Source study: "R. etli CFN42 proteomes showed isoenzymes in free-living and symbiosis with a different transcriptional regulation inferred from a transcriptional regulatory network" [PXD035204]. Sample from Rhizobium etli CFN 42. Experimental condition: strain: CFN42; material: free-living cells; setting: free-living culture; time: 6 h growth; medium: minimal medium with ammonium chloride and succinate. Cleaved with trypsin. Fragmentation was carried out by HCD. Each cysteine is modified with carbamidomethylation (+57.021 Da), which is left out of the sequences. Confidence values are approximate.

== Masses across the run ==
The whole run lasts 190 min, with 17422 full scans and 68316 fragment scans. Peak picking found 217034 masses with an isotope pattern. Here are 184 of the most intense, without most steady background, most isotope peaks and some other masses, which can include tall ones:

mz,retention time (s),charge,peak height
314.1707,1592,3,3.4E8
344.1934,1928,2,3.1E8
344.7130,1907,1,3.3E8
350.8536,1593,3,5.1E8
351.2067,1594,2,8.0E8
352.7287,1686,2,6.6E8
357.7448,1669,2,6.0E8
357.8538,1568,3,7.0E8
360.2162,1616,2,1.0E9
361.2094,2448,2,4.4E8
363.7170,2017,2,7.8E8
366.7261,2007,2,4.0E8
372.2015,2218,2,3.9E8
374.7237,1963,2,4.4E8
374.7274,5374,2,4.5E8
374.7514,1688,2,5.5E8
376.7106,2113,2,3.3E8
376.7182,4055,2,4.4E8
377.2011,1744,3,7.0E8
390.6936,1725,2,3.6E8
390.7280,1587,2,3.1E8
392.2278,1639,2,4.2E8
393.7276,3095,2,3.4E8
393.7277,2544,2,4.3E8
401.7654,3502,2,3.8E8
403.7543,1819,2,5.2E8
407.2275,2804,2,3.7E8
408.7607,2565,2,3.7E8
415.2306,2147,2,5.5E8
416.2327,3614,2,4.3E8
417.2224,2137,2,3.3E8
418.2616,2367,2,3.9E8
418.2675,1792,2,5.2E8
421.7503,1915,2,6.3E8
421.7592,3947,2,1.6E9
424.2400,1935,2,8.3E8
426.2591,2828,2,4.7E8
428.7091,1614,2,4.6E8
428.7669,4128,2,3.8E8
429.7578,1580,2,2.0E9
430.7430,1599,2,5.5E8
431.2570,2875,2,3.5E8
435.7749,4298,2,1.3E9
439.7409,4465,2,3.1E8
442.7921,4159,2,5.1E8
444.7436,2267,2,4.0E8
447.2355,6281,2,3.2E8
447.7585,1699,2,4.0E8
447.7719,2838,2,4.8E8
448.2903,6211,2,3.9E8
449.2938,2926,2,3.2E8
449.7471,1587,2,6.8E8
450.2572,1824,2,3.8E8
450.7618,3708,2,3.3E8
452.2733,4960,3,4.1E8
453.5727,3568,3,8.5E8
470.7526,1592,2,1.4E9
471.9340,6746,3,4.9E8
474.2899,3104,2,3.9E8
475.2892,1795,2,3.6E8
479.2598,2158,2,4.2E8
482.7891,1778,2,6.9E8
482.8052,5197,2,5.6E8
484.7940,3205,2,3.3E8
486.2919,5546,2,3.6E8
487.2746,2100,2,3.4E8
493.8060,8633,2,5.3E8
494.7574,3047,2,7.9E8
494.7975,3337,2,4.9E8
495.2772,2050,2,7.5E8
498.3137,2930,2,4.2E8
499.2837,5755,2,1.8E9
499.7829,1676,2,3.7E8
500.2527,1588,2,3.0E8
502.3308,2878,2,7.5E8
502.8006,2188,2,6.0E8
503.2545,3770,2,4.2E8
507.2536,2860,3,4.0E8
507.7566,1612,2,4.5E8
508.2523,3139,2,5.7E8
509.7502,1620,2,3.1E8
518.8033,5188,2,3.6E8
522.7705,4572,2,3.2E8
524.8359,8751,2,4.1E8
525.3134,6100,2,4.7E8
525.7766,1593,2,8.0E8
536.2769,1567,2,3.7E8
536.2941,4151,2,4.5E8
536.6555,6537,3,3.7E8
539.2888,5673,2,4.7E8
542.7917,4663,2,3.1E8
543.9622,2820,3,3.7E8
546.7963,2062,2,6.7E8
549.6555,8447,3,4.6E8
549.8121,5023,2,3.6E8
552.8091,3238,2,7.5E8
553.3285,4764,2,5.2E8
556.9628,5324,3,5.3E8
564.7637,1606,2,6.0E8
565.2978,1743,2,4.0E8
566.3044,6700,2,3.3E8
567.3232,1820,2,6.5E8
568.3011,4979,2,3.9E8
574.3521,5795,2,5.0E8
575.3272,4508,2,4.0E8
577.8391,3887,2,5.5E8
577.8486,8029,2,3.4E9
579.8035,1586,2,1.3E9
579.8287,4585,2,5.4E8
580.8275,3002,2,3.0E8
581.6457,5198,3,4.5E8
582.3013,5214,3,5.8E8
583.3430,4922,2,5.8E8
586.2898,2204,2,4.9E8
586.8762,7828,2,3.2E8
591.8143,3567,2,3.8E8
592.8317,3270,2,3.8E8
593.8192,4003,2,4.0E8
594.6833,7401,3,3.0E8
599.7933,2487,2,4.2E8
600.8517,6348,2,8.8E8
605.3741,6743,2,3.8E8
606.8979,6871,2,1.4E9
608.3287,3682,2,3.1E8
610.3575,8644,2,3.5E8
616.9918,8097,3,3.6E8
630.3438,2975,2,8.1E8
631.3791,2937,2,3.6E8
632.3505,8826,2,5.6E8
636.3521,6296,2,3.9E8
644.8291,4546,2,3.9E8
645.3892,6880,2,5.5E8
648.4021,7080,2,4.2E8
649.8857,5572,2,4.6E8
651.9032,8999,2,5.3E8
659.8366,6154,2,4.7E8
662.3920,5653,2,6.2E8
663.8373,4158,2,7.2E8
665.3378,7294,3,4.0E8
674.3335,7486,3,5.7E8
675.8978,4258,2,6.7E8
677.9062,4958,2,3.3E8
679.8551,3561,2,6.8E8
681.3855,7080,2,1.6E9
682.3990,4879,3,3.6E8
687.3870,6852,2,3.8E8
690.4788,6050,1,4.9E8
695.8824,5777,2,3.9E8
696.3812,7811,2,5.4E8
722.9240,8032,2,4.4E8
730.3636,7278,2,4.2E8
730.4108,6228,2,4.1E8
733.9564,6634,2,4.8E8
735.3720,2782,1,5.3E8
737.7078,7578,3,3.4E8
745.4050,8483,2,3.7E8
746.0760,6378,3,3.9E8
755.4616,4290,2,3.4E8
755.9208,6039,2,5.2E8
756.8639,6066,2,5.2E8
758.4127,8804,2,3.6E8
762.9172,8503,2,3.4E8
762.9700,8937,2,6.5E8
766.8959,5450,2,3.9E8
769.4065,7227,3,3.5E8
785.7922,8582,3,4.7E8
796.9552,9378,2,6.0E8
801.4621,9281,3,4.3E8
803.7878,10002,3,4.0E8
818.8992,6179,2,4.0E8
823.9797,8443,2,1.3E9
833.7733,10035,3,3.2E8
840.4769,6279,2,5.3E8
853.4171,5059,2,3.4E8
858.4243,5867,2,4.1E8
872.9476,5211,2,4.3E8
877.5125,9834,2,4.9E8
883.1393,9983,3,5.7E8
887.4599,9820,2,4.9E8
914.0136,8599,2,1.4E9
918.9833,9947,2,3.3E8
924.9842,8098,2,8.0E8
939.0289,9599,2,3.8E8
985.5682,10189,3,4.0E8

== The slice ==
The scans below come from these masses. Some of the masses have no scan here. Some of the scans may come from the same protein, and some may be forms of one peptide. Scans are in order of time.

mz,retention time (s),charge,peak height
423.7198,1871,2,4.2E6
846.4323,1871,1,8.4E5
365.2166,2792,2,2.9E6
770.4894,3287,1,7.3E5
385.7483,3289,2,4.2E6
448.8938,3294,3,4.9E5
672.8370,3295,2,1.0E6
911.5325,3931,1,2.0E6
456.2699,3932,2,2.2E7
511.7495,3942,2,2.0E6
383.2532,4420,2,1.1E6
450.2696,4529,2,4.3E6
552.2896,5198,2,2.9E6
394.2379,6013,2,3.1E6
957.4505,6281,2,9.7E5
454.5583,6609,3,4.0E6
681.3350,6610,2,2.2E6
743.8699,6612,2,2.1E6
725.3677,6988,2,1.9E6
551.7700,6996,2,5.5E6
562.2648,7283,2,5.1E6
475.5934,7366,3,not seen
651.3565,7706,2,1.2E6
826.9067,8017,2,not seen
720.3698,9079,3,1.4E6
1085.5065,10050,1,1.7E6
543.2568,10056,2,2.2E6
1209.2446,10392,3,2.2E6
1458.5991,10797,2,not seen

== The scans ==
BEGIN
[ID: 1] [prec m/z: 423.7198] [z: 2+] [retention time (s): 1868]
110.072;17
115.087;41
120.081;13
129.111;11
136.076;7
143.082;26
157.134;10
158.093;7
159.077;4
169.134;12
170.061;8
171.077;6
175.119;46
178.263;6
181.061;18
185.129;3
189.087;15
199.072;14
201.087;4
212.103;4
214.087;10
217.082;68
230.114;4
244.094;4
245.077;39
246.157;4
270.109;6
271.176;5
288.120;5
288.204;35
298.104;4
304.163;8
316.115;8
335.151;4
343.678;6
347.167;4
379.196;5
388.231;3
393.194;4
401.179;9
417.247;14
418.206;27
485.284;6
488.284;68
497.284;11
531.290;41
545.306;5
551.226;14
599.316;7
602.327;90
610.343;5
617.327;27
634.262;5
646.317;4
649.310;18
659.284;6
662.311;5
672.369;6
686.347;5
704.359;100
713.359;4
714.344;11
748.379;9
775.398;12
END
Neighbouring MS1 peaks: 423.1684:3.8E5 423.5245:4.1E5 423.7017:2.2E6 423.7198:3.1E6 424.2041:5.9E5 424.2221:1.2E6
Peak labels: 115.09 a2, 143.08 b2, 158.09 y1-NH3, 159.08 AS internal, 175.12 y1, 189.09 SE-CO internal, 199.07 SE-H2O internal, 201.09 EA internal, 212.10 b3-H2O, 217.08 SE internal, 230.11 b3, 270.11 ASE-H2O internal, 271.18 y2-NH3, 288.12 ASE internal, 288.20 y2, 343.68 y6-H2O 2+, 379.20 y7-H2O 2+, 417.25 y3, 488.28 y4, 599.32 y5-H2O, 617.33 y5, 686.35 y6-H2O, 704.36 y6, 775.40 y7
Sequence: AASEAEIR, 0.99
Source protein: Uncharacterized protein (RHE_CH03245, Q2K577)

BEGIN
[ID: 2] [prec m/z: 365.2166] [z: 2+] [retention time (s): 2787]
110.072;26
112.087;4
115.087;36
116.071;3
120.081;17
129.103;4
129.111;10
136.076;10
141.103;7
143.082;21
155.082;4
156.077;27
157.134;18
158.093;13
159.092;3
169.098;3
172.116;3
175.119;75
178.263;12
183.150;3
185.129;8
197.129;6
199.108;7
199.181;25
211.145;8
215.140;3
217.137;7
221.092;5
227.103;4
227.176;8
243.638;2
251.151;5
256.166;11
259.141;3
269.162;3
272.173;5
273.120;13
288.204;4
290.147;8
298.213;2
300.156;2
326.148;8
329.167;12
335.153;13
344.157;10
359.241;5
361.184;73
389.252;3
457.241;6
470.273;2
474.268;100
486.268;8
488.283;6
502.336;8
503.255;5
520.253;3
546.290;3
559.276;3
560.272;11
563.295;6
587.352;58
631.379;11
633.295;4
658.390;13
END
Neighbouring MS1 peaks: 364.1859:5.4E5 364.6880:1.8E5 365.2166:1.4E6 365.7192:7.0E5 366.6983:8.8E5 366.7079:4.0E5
Peak labels: 112.09 imm. R-NH3, 115.09 a2, 143.08 b2, 157.13 AI-CO internal, 158.09 y1-NH3, 175.12 y1, 185.13 AI internal, 256.17 b3, 288.20 y2, 300.16 IAD internal, 457.24 y4-NH3, 474.27 y4, 587.35 y5, 658.39 y6
Sequence: AAIADLR, 0.40 or AALEVAR, 0.15 or anything else, 0.45
The fragments do not clearly separate these candidates.

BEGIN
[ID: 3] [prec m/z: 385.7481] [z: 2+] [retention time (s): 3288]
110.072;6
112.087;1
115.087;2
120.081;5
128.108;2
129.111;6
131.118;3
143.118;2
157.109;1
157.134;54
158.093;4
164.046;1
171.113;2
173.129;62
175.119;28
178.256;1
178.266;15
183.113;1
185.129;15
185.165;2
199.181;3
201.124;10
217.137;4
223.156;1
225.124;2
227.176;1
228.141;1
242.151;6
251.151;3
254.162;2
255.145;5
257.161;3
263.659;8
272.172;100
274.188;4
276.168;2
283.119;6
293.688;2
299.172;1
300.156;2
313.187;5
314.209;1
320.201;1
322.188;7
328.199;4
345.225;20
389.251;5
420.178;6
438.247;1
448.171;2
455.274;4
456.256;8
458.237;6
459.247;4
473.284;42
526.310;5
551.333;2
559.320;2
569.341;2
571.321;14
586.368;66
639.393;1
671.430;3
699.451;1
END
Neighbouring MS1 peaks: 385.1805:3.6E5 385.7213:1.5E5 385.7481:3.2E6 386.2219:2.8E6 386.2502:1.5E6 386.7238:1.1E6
Peak labels: 112.09 imm. R-NH3, 143.12 AV-CO internal, 157.11 y1-H2O, 157.13 a2, 158.09 y1-NH3, 171.11 AV internal, 175.12 y1, 185.13 b2, 199.18 II-CO internal, 227.18 II internal, 242.15 IQ internal, 257.16 y2-NH3, 274.19 y2, 293.69 y5 2+, 299.17 QAV internal, 313.19 IQA internal, 328.20 y3-NH3, 345.23 y3, 455.27 y4-H2O, 456.26 y4-NH3, 473.28 y4, 569.34 y5-NH3, 586.37 y5, 699.45 y6
Sequence: AIIQAVR, 0.99
Source protein: Shikimate dehydrogenase (NADP(+)) (aroE, Q2KE99)

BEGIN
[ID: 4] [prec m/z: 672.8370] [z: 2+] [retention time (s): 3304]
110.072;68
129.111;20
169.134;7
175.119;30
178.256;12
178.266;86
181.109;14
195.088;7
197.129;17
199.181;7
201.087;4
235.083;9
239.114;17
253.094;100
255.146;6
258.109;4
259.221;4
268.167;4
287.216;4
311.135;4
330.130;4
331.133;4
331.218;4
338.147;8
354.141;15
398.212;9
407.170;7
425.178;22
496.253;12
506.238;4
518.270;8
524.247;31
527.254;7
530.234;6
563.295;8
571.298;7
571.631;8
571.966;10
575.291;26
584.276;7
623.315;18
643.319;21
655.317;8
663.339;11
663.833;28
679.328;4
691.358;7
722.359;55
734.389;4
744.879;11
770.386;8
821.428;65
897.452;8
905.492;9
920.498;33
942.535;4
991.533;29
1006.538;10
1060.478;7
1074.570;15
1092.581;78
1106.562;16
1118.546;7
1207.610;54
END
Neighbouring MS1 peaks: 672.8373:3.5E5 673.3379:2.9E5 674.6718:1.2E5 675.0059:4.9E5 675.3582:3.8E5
Peak labels: 110.07 imm. H, 175.12 y1, 235.08 b2-H2O, 253.09 b2, 354.14 b3, 407.17 b4-H2O, 425.18 b4, 496.25 a5, 506.24 b5-H2O, 518.27 y6, 524.25 b5, 575.29 y7, 623.32 b6, 663.83 parent-H2O 2+, 722.36 y8, 770.39 b7, 821.43 y9, 920.50 y10, 991.53 y11, 1074.57 y12-H2O, 1092.58 y12, 1207.61 y13
Sequence: HDTAVVFGAGGASR, 0.99
Source protein: Shikimate dehydrogenase (NADP(+)) (aroE, Q2KE99)

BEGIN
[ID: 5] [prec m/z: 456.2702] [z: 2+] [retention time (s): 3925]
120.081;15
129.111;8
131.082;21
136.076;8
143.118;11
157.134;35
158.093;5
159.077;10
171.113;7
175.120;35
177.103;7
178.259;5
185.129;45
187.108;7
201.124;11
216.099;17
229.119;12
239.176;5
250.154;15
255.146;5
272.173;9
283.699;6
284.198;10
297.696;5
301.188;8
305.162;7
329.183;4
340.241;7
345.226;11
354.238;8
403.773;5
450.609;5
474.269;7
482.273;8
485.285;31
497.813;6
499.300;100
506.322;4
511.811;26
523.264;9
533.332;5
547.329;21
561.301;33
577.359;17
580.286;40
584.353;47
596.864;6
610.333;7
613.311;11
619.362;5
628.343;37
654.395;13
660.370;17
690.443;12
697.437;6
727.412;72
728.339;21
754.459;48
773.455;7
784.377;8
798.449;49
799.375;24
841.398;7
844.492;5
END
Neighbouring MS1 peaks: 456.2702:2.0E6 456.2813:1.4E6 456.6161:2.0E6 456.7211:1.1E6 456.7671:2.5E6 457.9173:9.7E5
Peak labels: 157.13 a2, 158.09 y1-NH3, 175.12 y1, 185.13 b2, 250.15 y4 2+, 284.20 b3, 482.27 y4-NH3, 499.30 y4, 610.33 y5-H2O, 628.34 y5, 727.41 y6, 798.45 y7
Sequence: IAVEPLNR, 0.99
Source protein: Epimerase protein (RHE_PF00382, Q2JYR4)
Apparently also in the isolation window: RRPLALVSEAVR, charge 3, m/z 456.28; its peaks: 345.23 y3, 474.27 y4, 561.30 y5, 660.37 y6, 773.46 y7, 844.49 y8

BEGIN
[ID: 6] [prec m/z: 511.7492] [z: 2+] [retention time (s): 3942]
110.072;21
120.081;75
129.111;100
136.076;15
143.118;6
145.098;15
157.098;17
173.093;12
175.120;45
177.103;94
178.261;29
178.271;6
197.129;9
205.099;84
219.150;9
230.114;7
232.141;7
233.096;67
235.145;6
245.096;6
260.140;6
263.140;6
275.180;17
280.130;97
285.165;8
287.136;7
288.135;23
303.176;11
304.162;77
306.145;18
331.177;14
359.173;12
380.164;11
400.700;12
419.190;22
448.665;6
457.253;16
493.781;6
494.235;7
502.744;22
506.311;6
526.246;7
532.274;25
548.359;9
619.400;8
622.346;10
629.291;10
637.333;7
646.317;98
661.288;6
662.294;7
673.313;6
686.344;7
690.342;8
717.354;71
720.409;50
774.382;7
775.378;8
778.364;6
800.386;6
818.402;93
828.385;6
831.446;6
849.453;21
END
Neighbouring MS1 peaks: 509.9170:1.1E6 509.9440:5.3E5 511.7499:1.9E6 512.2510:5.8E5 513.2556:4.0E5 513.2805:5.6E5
Peak labels: 120.08 imm. F, 145.10 TA-CO internal, 173.09 TA internal, 175.12 y1, 177.10 a2, 205.10 b2, 287.14 y2-NH3, 288.14 b3-H2O, 304.16 y2, 306.15 b3, 359.17 b4-H2O, 400.70 y7-H2O 2+, 419.19 y3, 502.74 parent-H2O 2+, 532.27 y4, 629.29 y5-NH3, 646.32 y5, 717.35 y6, 800.39 y7-H2O, 818.40 y7
Sequence: GFTANLDER, 0.99
Source protein: Shikimate dehydrogenase (NADP(+)) (aroE, Q2KE99)

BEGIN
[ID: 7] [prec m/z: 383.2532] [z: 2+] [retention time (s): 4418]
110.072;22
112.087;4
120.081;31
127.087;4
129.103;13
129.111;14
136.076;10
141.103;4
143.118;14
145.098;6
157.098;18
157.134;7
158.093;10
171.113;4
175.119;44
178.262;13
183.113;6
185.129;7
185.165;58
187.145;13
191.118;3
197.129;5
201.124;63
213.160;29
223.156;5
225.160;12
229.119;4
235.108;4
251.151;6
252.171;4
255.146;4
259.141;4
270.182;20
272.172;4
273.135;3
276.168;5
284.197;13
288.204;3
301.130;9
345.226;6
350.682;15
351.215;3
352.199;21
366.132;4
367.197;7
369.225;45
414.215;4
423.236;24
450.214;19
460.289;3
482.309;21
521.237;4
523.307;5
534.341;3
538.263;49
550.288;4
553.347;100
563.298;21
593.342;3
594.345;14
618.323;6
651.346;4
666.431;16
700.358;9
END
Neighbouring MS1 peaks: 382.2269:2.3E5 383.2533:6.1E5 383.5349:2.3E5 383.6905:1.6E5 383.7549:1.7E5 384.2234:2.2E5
Peak labels: 112.09 imm. R-NH3, 158.09 y1-NH3, 175.12 y1, 185.17 a2, 213.16 b2, 255.15 y2-NH3, 272.17 y2, 284.20 b3, 351.22 y3-H2O, 352.20 y3-NH3, 369.23 y3, 482.31 y4, 553.35 y5, 666.43 y6
Sequence: VLALPPR, 0.99
Source protein: Hypothetical conserved protein (RHE_CH03880, Q2K3G0)

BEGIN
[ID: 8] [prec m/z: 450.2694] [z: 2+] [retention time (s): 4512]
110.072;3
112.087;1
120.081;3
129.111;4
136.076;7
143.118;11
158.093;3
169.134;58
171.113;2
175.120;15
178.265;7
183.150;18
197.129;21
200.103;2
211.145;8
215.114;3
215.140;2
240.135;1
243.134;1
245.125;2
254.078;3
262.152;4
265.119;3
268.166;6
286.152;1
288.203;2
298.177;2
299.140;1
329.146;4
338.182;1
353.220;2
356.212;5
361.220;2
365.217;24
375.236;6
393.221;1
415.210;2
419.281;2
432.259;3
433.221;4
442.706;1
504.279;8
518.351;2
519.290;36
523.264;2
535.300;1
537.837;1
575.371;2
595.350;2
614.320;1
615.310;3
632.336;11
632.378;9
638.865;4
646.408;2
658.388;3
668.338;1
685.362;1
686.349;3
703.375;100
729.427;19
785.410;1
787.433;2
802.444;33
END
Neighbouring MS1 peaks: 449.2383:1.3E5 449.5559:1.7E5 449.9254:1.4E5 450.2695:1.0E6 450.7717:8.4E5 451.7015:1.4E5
Peak labels: 112.09 imm. R-NH3, 143.12 a2, 158.09 y1-NH3, 171.11 b2, 175.12 y1, 245.13 y2-NH3, 262.15 y2, 268.17 b3, 298.18 PLS internal, 356.21 y7-H2O 2+, 361.22 y3, 365.22 y7 2+, 432.26 y4, 519.29 y5, 632.38 y6, 729.43 y7
Sequence: GIPLSAVSR, 0.99
Source protein: Hypothetical conserved protein (RHE_CH03880, Q2K3G0)

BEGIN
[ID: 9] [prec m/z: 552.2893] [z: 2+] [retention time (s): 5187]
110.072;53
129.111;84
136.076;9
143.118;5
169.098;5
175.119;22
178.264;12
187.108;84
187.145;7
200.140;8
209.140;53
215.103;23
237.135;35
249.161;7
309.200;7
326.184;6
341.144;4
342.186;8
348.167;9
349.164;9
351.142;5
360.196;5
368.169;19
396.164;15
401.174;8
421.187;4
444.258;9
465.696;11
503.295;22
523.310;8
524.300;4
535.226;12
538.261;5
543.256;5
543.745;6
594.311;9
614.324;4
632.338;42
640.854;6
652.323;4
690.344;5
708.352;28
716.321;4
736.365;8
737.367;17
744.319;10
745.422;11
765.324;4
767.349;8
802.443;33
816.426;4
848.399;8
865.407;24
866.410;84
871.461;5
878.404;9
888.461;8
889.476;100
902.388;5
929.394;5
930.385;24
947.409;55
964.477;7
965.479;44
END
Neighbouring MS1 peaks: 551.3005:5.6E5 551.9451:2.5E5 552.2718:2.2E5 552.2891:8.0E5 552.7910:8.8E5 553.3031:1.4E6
Peak labels: 175.12 y1, 187.11 a2, 215.10 b2, 341.14 b4-H2O, 503.30 y4, 614.32 y5-H2O, 632.34 y5, 745.42 y6, 802.44 y7, 871.46 y8-H2O, 889.48 y8
Sequence: DVSGLETNLR, 0.99
Source protein: Pilus assembly secretion protein (cpaC, Q2KDQ7)

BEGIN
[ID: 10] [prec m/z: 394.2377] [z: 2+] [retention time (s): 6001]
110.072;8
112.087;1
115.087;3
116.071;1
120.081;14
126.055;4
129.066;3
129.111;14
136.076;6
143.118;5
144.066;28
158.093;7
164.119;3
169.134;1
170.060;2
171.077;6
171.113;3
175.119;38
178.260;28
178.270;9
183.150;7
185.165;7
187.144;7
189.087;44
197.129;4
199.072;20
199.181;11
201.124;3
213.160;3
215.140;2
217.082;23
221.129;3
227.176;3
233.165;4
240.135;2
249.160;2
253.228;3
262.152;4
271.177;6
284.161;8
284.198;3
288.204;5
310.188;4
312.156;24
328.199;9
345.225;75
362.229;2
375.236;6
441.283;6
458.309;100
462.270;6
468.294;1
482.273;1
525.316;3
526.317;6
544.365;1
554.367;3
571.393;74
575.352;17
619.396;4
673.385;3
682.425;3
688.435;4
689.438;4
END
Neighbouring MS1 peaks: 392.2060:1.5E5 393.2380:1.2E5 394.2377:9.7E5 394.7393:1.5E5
Peak labels: 112.09 imm. R-NH3, 143.12 LG-CO internal, 158.09 y1-NH3, 171.11 LG internal, 175.12 y1, 187.14 TL-CO internal, 189.09 a2, 197.13 TL-H2O internal, 199.07 b2-H2O, 199.18 LL-CO internal, 215.14 TL internal, 217.08 b2, 227.18 LL internal, 271.18 y2-NH3, 284.20 LLG internal, 288.20 y2, 312.16 b3-H2O, 328.20 y3-NH3, 345.23 y3, 441.28 y4-NH3, 458.31 y4, 554.37 y5-NH3, 571.39 y5
Sequence: DTLLGLR, 0.90
Source protein: N-acetylglucosaminyltransferase protein (RHE_PD00281, Q8KLG3)

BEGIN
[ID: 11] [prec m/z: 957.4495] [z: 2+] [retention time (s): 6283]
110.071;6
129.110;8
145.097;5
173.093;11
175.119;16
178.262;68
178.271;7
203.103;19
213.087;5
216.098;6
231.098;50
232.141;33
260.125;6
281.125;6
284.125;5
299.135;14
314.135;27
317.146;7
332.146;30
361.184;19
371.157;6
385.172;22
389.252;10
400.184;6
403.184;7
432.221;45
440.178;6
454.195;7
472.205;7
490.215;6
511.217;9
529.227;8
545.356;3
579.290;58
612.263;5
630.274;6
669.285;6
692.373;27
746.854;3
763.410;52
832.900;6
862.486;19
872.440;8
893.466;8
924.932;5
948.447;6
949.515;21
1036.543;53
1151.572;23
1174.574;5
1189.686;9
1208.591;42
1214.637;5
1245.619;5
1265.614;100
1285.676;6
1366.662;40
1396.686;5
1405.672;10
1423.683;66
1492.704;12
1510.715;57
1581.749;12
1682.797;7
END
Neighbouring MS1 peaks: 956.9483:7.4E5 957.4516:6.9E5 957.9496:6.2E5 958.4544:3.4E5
Peak labels: 145.10 TA-CO internal, 173.09 TA internal, 175.12 y1, 203.10 a2, 213.09 b2-H2O, 216.10 ASG internal, 231.10 b2, 232.14 y2, 260.13 TAS internal, 314.14 b3-H2O, 317.15 TASG internal, 332.15 b3, 361.18 y3, 385.17 b4-H2O, 403.18 b4, 432.22 y4, 472.21 b5-H2O, 490.22 b5, 529.23 b6-H2O, 579.29 y5, 630.27 b7-H2O, 692.37 y6, 746.85 y16-H2O 2+, 763.41 y7, 832.90 y18-H2O 2+, 862.49 y8, 949.52 y9, 1036.54 y10, 1151.57 y11, 1208.59 y12, 1265.61 y13, 1366.66 y14, 1405.67 y15-H2O, 1423.68 y15, 1492.70 y16-H2O, 1510.72 y16, 1581.75 y17, 1682.80 y18
Sequence: TETASGTGGDSSVALFAEGR via the M+1 peak, 0.99
Source protein: Pilus assembly secretion protein (cpaC, Q2KDQ7)

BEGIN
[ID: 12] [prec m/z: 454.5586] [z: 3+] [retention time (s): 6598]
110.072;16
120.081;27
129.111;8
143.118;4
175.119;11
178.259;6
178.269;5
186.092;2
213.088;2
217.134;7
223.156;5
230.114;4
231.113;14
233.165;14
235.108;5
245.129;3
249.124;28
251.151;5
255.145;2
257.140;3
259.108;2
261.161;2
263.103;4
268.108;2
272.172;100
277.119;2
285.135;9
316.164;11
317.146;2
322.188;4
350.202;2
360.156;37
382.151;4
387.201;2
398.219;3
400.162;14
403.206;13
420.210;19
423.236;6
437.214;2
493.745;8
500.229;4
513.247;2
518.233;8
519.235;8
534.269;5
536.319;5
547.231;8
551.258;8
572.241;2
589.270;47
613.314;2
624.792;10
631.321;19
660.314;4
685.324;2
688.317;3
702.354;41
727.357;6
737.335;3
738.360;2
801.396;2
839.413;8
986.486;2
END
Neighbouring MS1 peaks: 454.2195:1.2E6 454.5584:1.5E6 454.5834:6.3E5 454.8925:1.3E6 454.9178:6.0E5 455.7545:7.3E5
Peak labels: 110.07 imm. H, 120.08 imm. F, 175.12 y1, 223.16 HI-CO internal, 233.17 a2, 235.11 FD-CO internal, 251.15 HI internal, 257.14 FH-CO internal, 261.16 b2, 263.10 FD internal, 285.14 FH internal, 322.19 HIA internal, 387.20 b6 2+, 398.22 FHI internal, 400.16 DFH internal, 403.21 y3, 420.21 y7 2+, 437.21 HIAD internal, 493.75 y8 2+, 513.25 DFHI internal, 518.23 y4, 547.23 FDFH internal, 551.26 y9 2+, 572.24 y5-NH3, 589.27 y5, 624.79 y10 2+, 660.31 b5, 685.32 y6-NH3, 702.35 y6, 839.41 y7, 986.49 y8
Sequence: LFDFHIADNNR, 0.99
Source protein: Epimerase protein (RHE_PF00382, Q2JYR4)

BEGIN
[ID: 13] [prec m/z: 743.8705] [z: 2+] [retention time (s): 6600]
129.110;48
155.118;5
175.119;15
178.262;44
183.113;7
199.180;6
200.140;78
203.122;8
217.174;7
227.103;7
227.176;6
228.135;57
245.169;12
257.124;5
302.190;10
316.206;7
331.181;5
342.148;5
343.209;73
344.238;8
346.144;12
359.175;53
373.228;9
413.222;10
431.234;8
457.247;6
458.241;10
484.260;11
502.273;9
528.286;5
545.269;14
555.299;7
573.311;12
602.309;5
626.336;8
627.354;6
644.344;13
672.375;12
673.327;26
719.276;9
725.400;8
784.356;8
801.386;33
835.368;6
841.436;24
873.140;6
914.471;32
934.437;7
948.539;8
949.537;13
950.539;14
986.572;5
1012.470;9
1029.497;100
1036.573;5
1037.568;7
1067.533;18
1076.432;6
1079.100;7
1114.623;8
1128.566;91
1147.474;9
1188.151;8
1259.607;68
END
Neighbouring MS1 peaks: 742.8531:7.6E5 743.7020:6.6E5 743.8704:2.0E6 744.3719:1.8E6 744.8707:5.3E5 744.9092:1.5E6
Peak labels: 175.12 y1, 200.14 a2, 228.14 b2, 257.12 QQ internal, 331.18 a3, 342.15 b3-NH3, 343.21 y3, 346.14 MVD internal, 359.18 b3, 458.24 b4, 545.27 y5, 673.33 y6, 784.36 y7-NH3, 801.39 y7, 914.47 y8, 1012.47 b9-NH3, 1029.50 b9, 1128.57 y10, 1259.61 y11
Sequence: NLMVDLQQSDPAR, 0.99
Source protein: Hypothetical conserved protein (RHE_CH03880, Q2K3G0)

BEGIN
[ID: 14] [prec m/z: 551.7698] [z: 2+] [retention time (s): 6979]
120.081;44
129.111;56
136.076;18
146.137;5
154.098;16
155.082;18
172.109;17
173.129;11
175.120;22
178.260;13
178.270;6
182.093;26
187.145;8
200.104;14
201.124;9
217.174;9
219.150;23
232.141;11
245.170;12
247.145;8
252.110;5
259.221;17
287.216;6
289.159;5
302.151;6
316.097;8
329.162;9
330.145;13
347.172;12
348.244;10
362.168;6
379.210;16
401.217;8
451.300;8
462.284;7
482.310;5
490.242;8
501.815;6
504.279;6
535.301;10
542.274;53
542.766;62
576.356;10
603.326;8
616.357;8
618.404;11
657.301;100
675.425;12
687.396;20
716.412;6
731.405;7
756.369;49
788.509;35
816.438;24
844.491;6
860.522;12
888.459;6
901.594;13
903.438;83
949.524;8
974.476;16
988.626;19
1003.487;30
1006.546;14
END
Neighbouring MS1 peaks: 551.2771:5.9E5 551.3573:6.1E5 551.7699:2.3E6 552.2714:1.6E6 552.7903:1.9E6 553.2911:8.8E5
Peak labels: 120.08 imm. F, 136.08 imm. Y, 172.11 a2, 175.12 y1, 182.09 b2-H2O, 200.10 b2, 219.15 FV-CO internal, 232.14 y2, 247.15 FV internal, 329.16 b3-H2O, 330.15 b3-NH3, 347.17 b3, 379.21 y3, 542.27 y4, 542.77 parent-H2O 2+, 657.30 y5, 756.37 y6, 903.44 y7, 974.48 y8
Sequence: QAFVDYFGR, 0.99
Source protein: Glutathione S-transferase protein (gstch8, Q2K7T6)

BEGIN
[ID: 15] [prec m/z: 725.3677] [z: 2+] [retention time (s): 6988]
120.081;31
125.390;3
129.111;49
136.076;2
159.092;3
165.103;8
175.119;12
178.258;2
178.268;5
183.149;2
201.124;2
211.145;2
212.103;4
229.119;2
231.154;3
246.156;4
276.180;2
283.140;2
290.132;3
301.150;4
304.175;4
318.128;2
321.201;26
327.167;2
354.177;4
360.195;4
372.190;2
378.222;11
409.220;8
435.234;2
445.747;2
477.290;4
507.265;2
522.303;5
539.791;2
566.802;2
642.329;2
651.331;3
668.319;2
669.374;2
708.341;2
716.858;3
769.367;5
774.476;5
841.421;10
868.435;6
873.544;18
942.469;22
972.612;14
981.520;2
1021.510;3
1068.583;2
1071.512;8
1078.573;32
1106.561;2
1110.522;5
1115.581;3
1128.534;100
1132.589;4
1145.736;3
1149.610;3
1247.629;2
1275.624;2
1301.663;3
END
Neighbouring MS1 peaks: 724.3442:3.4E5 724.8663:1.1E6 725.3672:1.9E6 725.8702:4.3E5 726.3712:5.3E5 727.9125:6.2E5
Peak labels: no ion series assigned
Sequence: none found
A peptide near this m/z would explain some peaks: GTAAAPIVTGGFTMR, charge 2, m/z 725.38; its peaks: 175.12 y1, 301.15 b4, 372.19 b5, 668.32 y6, 769.37 y7, 868.44 y8, 981.52 y9, 1078.57 y10, 1149.61 y11

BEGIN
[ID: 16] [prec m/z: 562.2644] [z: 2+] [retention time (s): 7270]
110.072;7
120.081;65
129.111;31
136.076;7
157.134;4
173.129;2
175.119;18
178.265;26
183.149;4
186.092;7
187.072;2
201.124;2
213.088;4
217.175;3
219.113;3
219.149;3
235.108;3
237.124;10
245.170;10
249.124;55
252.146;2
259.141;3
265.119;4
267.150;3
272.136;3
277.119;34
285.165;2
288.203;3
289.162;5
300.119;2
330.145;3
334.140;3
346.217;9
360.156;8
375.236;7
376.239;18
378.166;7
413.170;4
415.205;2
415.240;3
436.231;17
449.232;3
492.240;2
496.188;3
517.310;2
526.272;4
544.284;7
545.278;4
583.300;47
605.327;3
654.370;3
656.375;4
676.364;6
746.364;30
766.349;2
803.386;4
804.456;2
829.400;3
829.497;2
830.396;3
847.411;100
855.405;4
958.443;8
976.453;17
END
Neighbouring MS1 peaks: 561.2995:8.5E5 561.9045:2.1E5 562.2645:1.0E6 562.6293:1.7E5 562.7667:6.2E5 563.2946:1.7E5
Peak labels: 120.08 imm. F, 136.08 imm. Y, 175.12 y1, 237.12 TY-CO internal, 249.12 a2, 265.12 TY internal, 272.14 y2-NH3, 277.12 b2, 289.16 y2, 360.16 b3-H2O, 378.17 b3, 415.21 y6-H2O 2+, 436.23 y3, 583.30 y4, 746.36 y5, 829.40 y6-H2O, 847.41 y6, 958.44 y7-H2O, 976.45 y7
Sequence: FETYFFNR, 0.99
Source protein: Epimerase protein (RHE_PF00382, Q2JYR4)

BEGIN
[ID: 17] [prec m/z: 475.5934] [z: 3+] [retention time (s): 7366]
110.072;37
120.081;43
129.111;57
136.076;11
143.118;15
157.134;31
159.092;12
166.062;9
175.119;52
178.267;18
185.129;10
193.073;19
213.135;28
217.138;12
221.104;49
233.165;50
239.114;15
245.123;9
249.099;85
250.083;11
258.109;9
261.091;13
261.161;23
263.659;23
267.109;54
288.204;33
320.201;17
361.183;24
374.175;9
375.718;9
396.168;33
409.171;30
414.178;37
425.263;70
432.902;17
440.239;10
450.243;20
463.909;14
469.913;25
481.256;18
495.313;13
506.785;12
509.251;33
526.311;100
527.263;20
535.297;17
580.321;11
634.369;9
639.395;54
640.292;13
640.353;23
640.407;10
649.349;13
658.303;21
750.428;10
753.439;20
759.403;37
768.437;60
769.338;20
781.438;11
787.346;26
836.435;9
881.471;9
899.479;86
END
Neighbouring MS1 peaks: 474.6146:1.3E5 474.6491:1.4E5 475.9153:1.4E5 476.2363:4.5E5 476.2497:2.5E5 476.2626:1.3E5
Peak labels: 110.07 imm. H, 157.13 a2, 159.09 imm. W, 175.12 y1, 185.13 b2, 440.24 y4, 640.35 y6, 753.44 y7
Sequence: AIVDSWLSIHAGR, 0.90
Source protein: Hypothetical conserved protein (RHE_CH04108, Q2K2T5)

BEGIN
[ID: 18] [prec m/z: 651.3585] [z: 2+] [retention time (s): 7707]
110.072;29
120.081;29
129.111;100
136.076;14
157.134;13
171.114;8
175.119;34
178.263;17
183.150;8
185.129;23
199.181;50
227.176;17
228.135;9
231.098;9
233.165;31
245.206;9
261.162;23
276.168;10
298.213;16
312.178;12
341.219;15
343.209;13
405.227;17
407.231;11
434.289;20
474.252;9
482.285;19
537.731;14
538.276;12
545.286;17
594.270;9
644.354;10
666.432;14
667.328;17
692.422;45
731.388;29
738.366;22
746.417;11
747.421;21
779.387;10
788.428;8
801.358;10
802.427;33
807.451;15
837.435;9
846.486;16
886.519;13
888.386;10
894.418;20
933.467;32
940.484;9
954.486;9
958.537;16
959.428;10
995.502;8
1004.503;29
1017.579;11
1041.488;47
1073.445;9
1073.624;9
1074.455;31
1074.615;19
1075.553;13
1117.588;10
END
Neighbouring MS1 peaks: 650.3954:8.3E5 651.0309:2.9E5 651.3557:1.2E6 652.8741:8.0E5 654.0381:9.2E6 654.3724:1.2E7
Peak labels: 157.13 a2, 175.12 y1, 185.13 b2, 298.21 b3, 343.21 y3, 474.25 y4, 482.29 b5-H2O, 545.29 y5, 644.35 y6, 731.39 y7, 802.43 y8, 933.47 y9, 1004.50 y10, 1117.59 y11
Sequence: IALAMASVAMPAR, 0.99
Source protein: Hypothetical conserved protein (RHE_CH04108, Q2K2T5)

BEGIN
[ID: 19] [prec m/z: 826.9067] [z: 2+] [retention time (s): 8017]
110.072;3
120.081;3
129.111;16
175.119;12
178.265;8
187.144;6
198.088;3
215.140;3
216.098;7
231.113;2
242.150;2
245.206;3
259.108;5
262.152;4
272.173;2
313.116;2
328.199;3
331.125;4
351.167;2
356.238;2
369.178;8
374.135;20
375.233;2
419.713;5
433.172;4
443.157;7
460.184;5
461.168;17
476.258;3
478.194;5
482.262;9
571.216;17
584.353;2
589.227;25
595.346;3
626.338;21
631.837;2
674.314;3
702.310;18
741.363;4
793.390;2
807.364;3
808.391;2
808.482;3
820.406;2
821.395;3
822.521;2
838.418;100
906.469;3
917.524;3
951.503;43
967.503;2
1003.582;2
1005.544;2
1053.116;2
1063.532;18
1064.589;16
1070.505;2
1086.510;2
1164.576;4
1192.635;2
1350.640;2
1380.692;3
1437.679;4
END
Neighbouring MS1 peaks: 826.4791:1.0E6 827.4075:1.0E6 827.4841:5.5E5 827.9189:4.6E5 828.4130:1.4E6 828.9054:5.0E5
Peak labels: 110.07 imm. H, 120.08 imm. F, 175.12 y1, 198.09 SQ-H2O internal, 216.10 SQ internal, 231.11 a2, 242.15 QI internal, 259.11 b2, 262.15 y2, 313.12 DSQ-H2O internal, 331.13 DSQ internal, 374.14 b3, 375.23 y3, 419.71 y8 2+, 433.17 a4, 443.16 b4-H2O, 461.17 b4, 476.26 y9 2+, 478.19 FDSQ internal, 571.22 b5-H2O, 589.23 b5, 626.34 y6, 674.31 a6, 702.31 b6, 741.36 y7, 820.41 y8-H2O, 821.40 y8-NH3, 838.42 y8, 951.50 y9, 1064.59 y10, 1192.64 y11
Sequence: [Gln->pyro-Glu]-QFDSQILPDGGHISR, 0.99
Source protein: Hypothetical conserved protein (RHE_CH04108, Q2K2T5)

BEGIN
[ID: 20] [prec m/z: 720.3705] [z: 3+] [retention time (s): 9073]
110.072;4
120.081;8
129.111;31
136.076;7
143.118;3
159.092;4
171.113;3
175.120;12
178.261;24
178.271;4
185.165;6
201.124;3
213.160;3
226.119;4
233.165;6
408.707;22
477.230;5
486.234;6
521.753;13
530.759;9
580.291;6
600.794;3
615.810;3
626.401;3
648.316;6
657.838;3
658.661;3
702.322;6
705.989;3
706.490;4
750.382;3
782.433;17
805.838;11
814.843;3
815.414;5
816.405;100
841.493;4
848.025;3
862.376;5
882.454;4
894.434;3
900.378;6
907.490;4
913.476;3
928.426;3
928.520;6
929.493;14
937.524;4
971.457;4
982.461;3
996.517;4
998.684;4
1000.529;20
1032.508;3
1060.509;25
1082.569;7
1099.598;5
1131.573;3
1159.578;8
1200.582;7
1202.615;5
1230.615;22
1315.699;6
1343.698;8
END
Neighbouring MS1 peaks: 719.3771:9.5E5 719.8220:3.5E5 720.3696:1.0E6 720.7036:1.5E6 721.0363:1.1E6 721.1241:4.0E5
Peak labels: 143.12 AV-CO internal, 159.09 imm. W, 171.11 AV internal, 175.12 y1, 201.12 IS internal, 408.71 y7 2+, 486.23 b8-H2O 2+, 521.75 b9-H2O 2+, 530.76 b9 2+, 580.29 b10 2+, 615.81 b11 2+, 648.32 y5, 702.32 b5, 815.41 b6, 816.41 y7, 929.49 y8, 971.46 b8-H2O, 1000.53 y9, 1032.51 a9, 1060.51 b9, 1082.57 y10-NH3, 1099.60 y10, 1159.58 b10, 1202.62 a11, 1230.62 b11, 1315.70 a12, 1343.70 b12
Sequence: MRPWMISSAVALPACELAR, 0.90
Source protein: Hypothetical conserved protein (RHE_CH03880, Q2K3G0)

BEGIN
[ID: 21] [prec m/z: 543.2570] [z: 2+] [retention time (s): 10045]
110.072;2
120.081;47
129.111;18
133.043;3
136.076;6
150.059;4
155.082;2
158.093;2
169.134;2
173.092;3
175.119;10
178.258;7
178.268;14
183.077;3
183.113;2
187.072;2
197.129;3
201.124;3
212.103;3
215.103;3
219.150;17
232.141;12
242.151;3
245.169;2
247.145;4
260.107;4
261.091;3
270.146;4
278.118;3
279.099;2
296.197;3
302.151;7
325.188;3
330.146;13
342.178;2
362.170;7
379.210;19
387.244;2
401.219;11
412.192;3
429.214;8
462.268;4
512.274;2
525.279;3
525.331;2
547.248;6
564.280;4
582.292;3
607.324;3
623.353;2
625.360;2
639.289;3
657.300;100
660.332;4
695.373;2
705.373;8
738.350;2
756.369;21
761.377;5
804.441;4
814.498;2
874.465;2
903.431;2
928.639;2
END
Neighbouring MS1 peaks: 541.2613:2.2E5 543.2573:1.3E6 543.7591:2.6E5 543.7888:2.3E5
Relative to scan 14, the neutral mass is about 17.03 Da lighter. The peaks in common include that scan's y1, y2, y3, y5, y6 and y7. Moved by the same mass: scan 14's b2 to 183.08, b3 to 330.15.
Peak labels: 120.08 imm. F, 136.08 imm. Y, 155.08 a2, 158.09 y1-NH3, 175.12 y1, 183.08 b2, 215.10 VD internal, 219.15 FV-CO internal, 232.14 y2, 247.15 FV internal, 279.10 DY internal, 302.15 a3, 330.15 b3, 362.17 FVD internal, 379.21 y3, 401.22 a4, 412.19 b4-NH3, 429.21 b4, 639.29 y5-H2O, 657.30 y5, 756.37 y6, 903.43 y7
Sequence: [Gln->pyro-Glu]-QAFVDYFGR, 0.99
Source protein: Glutathione S-transferase protein (gstch8, Q2K7T6)

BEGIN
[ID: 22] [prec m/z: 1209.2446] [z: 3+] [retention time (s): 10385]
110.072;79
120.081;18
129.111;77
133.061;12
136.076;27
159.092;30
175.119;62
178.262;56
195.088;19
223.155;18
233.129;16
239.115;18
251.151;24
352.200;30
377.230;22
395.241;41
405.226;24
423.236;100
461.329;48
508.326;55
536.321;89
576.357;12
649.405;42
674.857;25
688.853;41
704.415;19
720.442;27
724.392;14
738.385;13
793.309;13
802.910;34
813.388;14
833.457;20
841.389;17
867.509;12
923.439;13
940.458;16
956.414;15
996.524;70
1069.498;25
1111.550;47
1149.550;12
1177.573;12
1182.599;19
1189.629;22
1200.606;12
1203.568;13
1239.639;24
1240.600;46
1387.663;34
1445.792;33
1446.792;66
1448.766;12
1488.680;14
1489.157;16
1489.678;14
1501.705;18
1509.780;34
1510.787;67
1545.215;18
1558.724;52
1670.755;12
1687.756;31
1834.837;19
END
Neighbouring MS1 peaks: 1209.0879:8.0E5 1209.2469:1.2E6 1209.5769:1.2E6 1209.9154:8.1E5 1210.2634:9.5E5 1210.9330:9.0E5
Peak labels: no ion series assigned
Sequence: no reliable match

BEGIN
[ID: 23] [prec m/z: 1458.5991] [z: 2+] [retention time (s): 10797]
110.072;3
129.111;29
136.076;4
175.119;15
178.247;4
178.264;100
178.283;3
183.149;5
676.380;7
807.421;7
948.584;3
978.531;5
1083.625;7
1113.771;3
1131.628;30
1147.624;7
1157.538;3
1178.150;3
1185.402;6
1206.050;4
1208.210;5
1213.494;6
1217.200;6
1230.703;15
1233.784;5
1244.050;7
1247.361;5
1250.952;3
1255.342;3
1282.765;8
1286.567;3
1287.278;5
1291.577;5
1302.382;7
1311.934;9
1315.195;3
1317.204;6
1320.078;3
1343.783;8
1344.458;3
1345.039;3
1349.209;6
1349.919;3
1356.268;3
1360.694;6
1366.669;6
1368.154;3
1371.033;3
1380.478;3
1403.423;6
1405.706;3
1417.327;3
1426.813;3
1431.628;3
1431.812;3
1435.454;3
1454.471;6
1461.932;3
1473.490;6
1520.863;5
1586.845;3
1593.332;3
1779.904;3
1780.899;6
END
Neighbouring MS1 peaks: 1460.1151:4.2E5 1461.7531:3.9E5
Peak labels: no ion series assigned
Sequence: no peptide assigned

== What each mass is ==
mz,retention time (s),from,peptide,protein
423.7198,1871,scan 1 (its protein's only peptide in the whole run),AASEAEIR,Uncharacterized protein (Q2K577) (rests on one peptide)
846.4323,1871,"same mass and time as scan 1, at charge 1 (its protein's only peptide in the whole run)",AASEAEIR,Uncharacterized protein (Q2K577) (rests on one peptide)
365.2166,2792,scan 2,AAIADLR (only a guess),-
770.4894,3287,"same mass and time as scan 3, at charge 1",AIIQAVR,aroE
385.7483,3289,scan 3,AIIQAVR,aroE
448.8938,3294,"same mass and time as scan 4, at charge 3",HDTAVVFGAGGASR,aroE
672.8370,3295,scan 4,HDTAVVFGAGGASR,aroE
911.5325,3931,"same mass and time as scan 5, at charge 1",IAVEPLNR,Epimerase protein (Q2JYR4)
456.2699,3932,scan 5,IAVEPLNR,Epimerase protein (Q2JYR4)
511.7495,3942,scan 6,GFTANLDER,aroE
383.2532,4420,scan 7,VLALPPR,Hypothetical conserved protein (Q2K3G0)
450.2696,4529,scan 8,GIPLSAVSR,Hypothetical conserved protein (Q2K3G0)
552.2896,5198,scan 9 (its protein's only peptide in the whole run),DVSGLETNLR,cpaC (rests on one peptide)
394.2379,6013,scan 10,DTLLGLR,N-acetylglucosaminyltransferase protein (Q8KLG3)
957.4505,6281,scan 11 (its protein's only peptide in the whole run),TETASGTGGDSSVALFAEGR via the M+1 peak,cpaC (rests on one peptide)
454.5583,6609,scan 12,LFDFHIADNNR,Epimerase protein (Q2JYR4)
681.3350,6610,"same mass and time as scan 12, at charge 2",LFDFHIADNNR,Epimerase protein (Q2JYR4)
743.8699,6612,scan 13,NLMVDLQQSDPAR,Hypothetical conserved protein (Q2K3G0)
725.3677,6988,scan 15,unlabelled,-
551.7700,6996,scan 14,QAFVDYFGR,gstch8
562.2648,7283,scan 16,FETYFFNR,Epimerase protein (Q2JYR4)
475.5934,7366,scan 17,AIVDSWLSIHAGR,Hypothetical conserved protein (Q2K2T5)
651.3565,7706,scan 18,IALAMASVAMPAR,Hypothetical conserved protein (Q2K2T5)
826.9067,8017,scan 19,[Gln->pyro-Glu]-QFDSQILPDGGHISR,Hypothetical conserved protein (Q2K2T5)
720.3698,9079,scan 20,MRPWMISSAVALPACELAR,Hypothetical conserved protein (Q2K3G0)
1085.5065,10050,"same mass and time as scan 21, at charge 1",[Gln->pyro-Glu]-QAFVDYFGR,gstch8
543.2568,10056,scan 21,[Gln->pyro-Glu]-QAFVDYFGR,gstch8
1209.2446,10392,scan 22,unlabelled,-
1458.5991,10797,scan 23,unlabelled,-

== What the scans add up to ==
- Scans 3, 4 and 6: 3 peptides of Shikimate dehydrogenase (NADP(+)) (aroE, Q2KE99). These scans cover residues 114-122 and 129-149 of its 285 residues.
- Scans 5, 12 and 16: 3 peptides of Epimerase protein (RHE_PF00382, Q2JYR4). These scans cover residues 138-153 and 195-205 of its 295 residues.
- Scans 7, 8, 13 and 20: 4 peptides of Hypothetical conserved protein (RHE_CH03880, Q2K3G0). These scans cover residues 56-68, 110-116 and 179-206 of its 359 residues.
- Scans 9 and 11: 2 peptides of Pilus assembly secretion protein (cpaC, Q2KDQ7). These scans cover residues 128-137 and 186-205 of its 498 residues.
- Scans 17, 18 and 19: 3 peptides of Hypothetical conserved protein (RHE_CH04108, Q2K2T5). These scans cover residues 106-118, 184-196 and 210-224 of its 547 residues.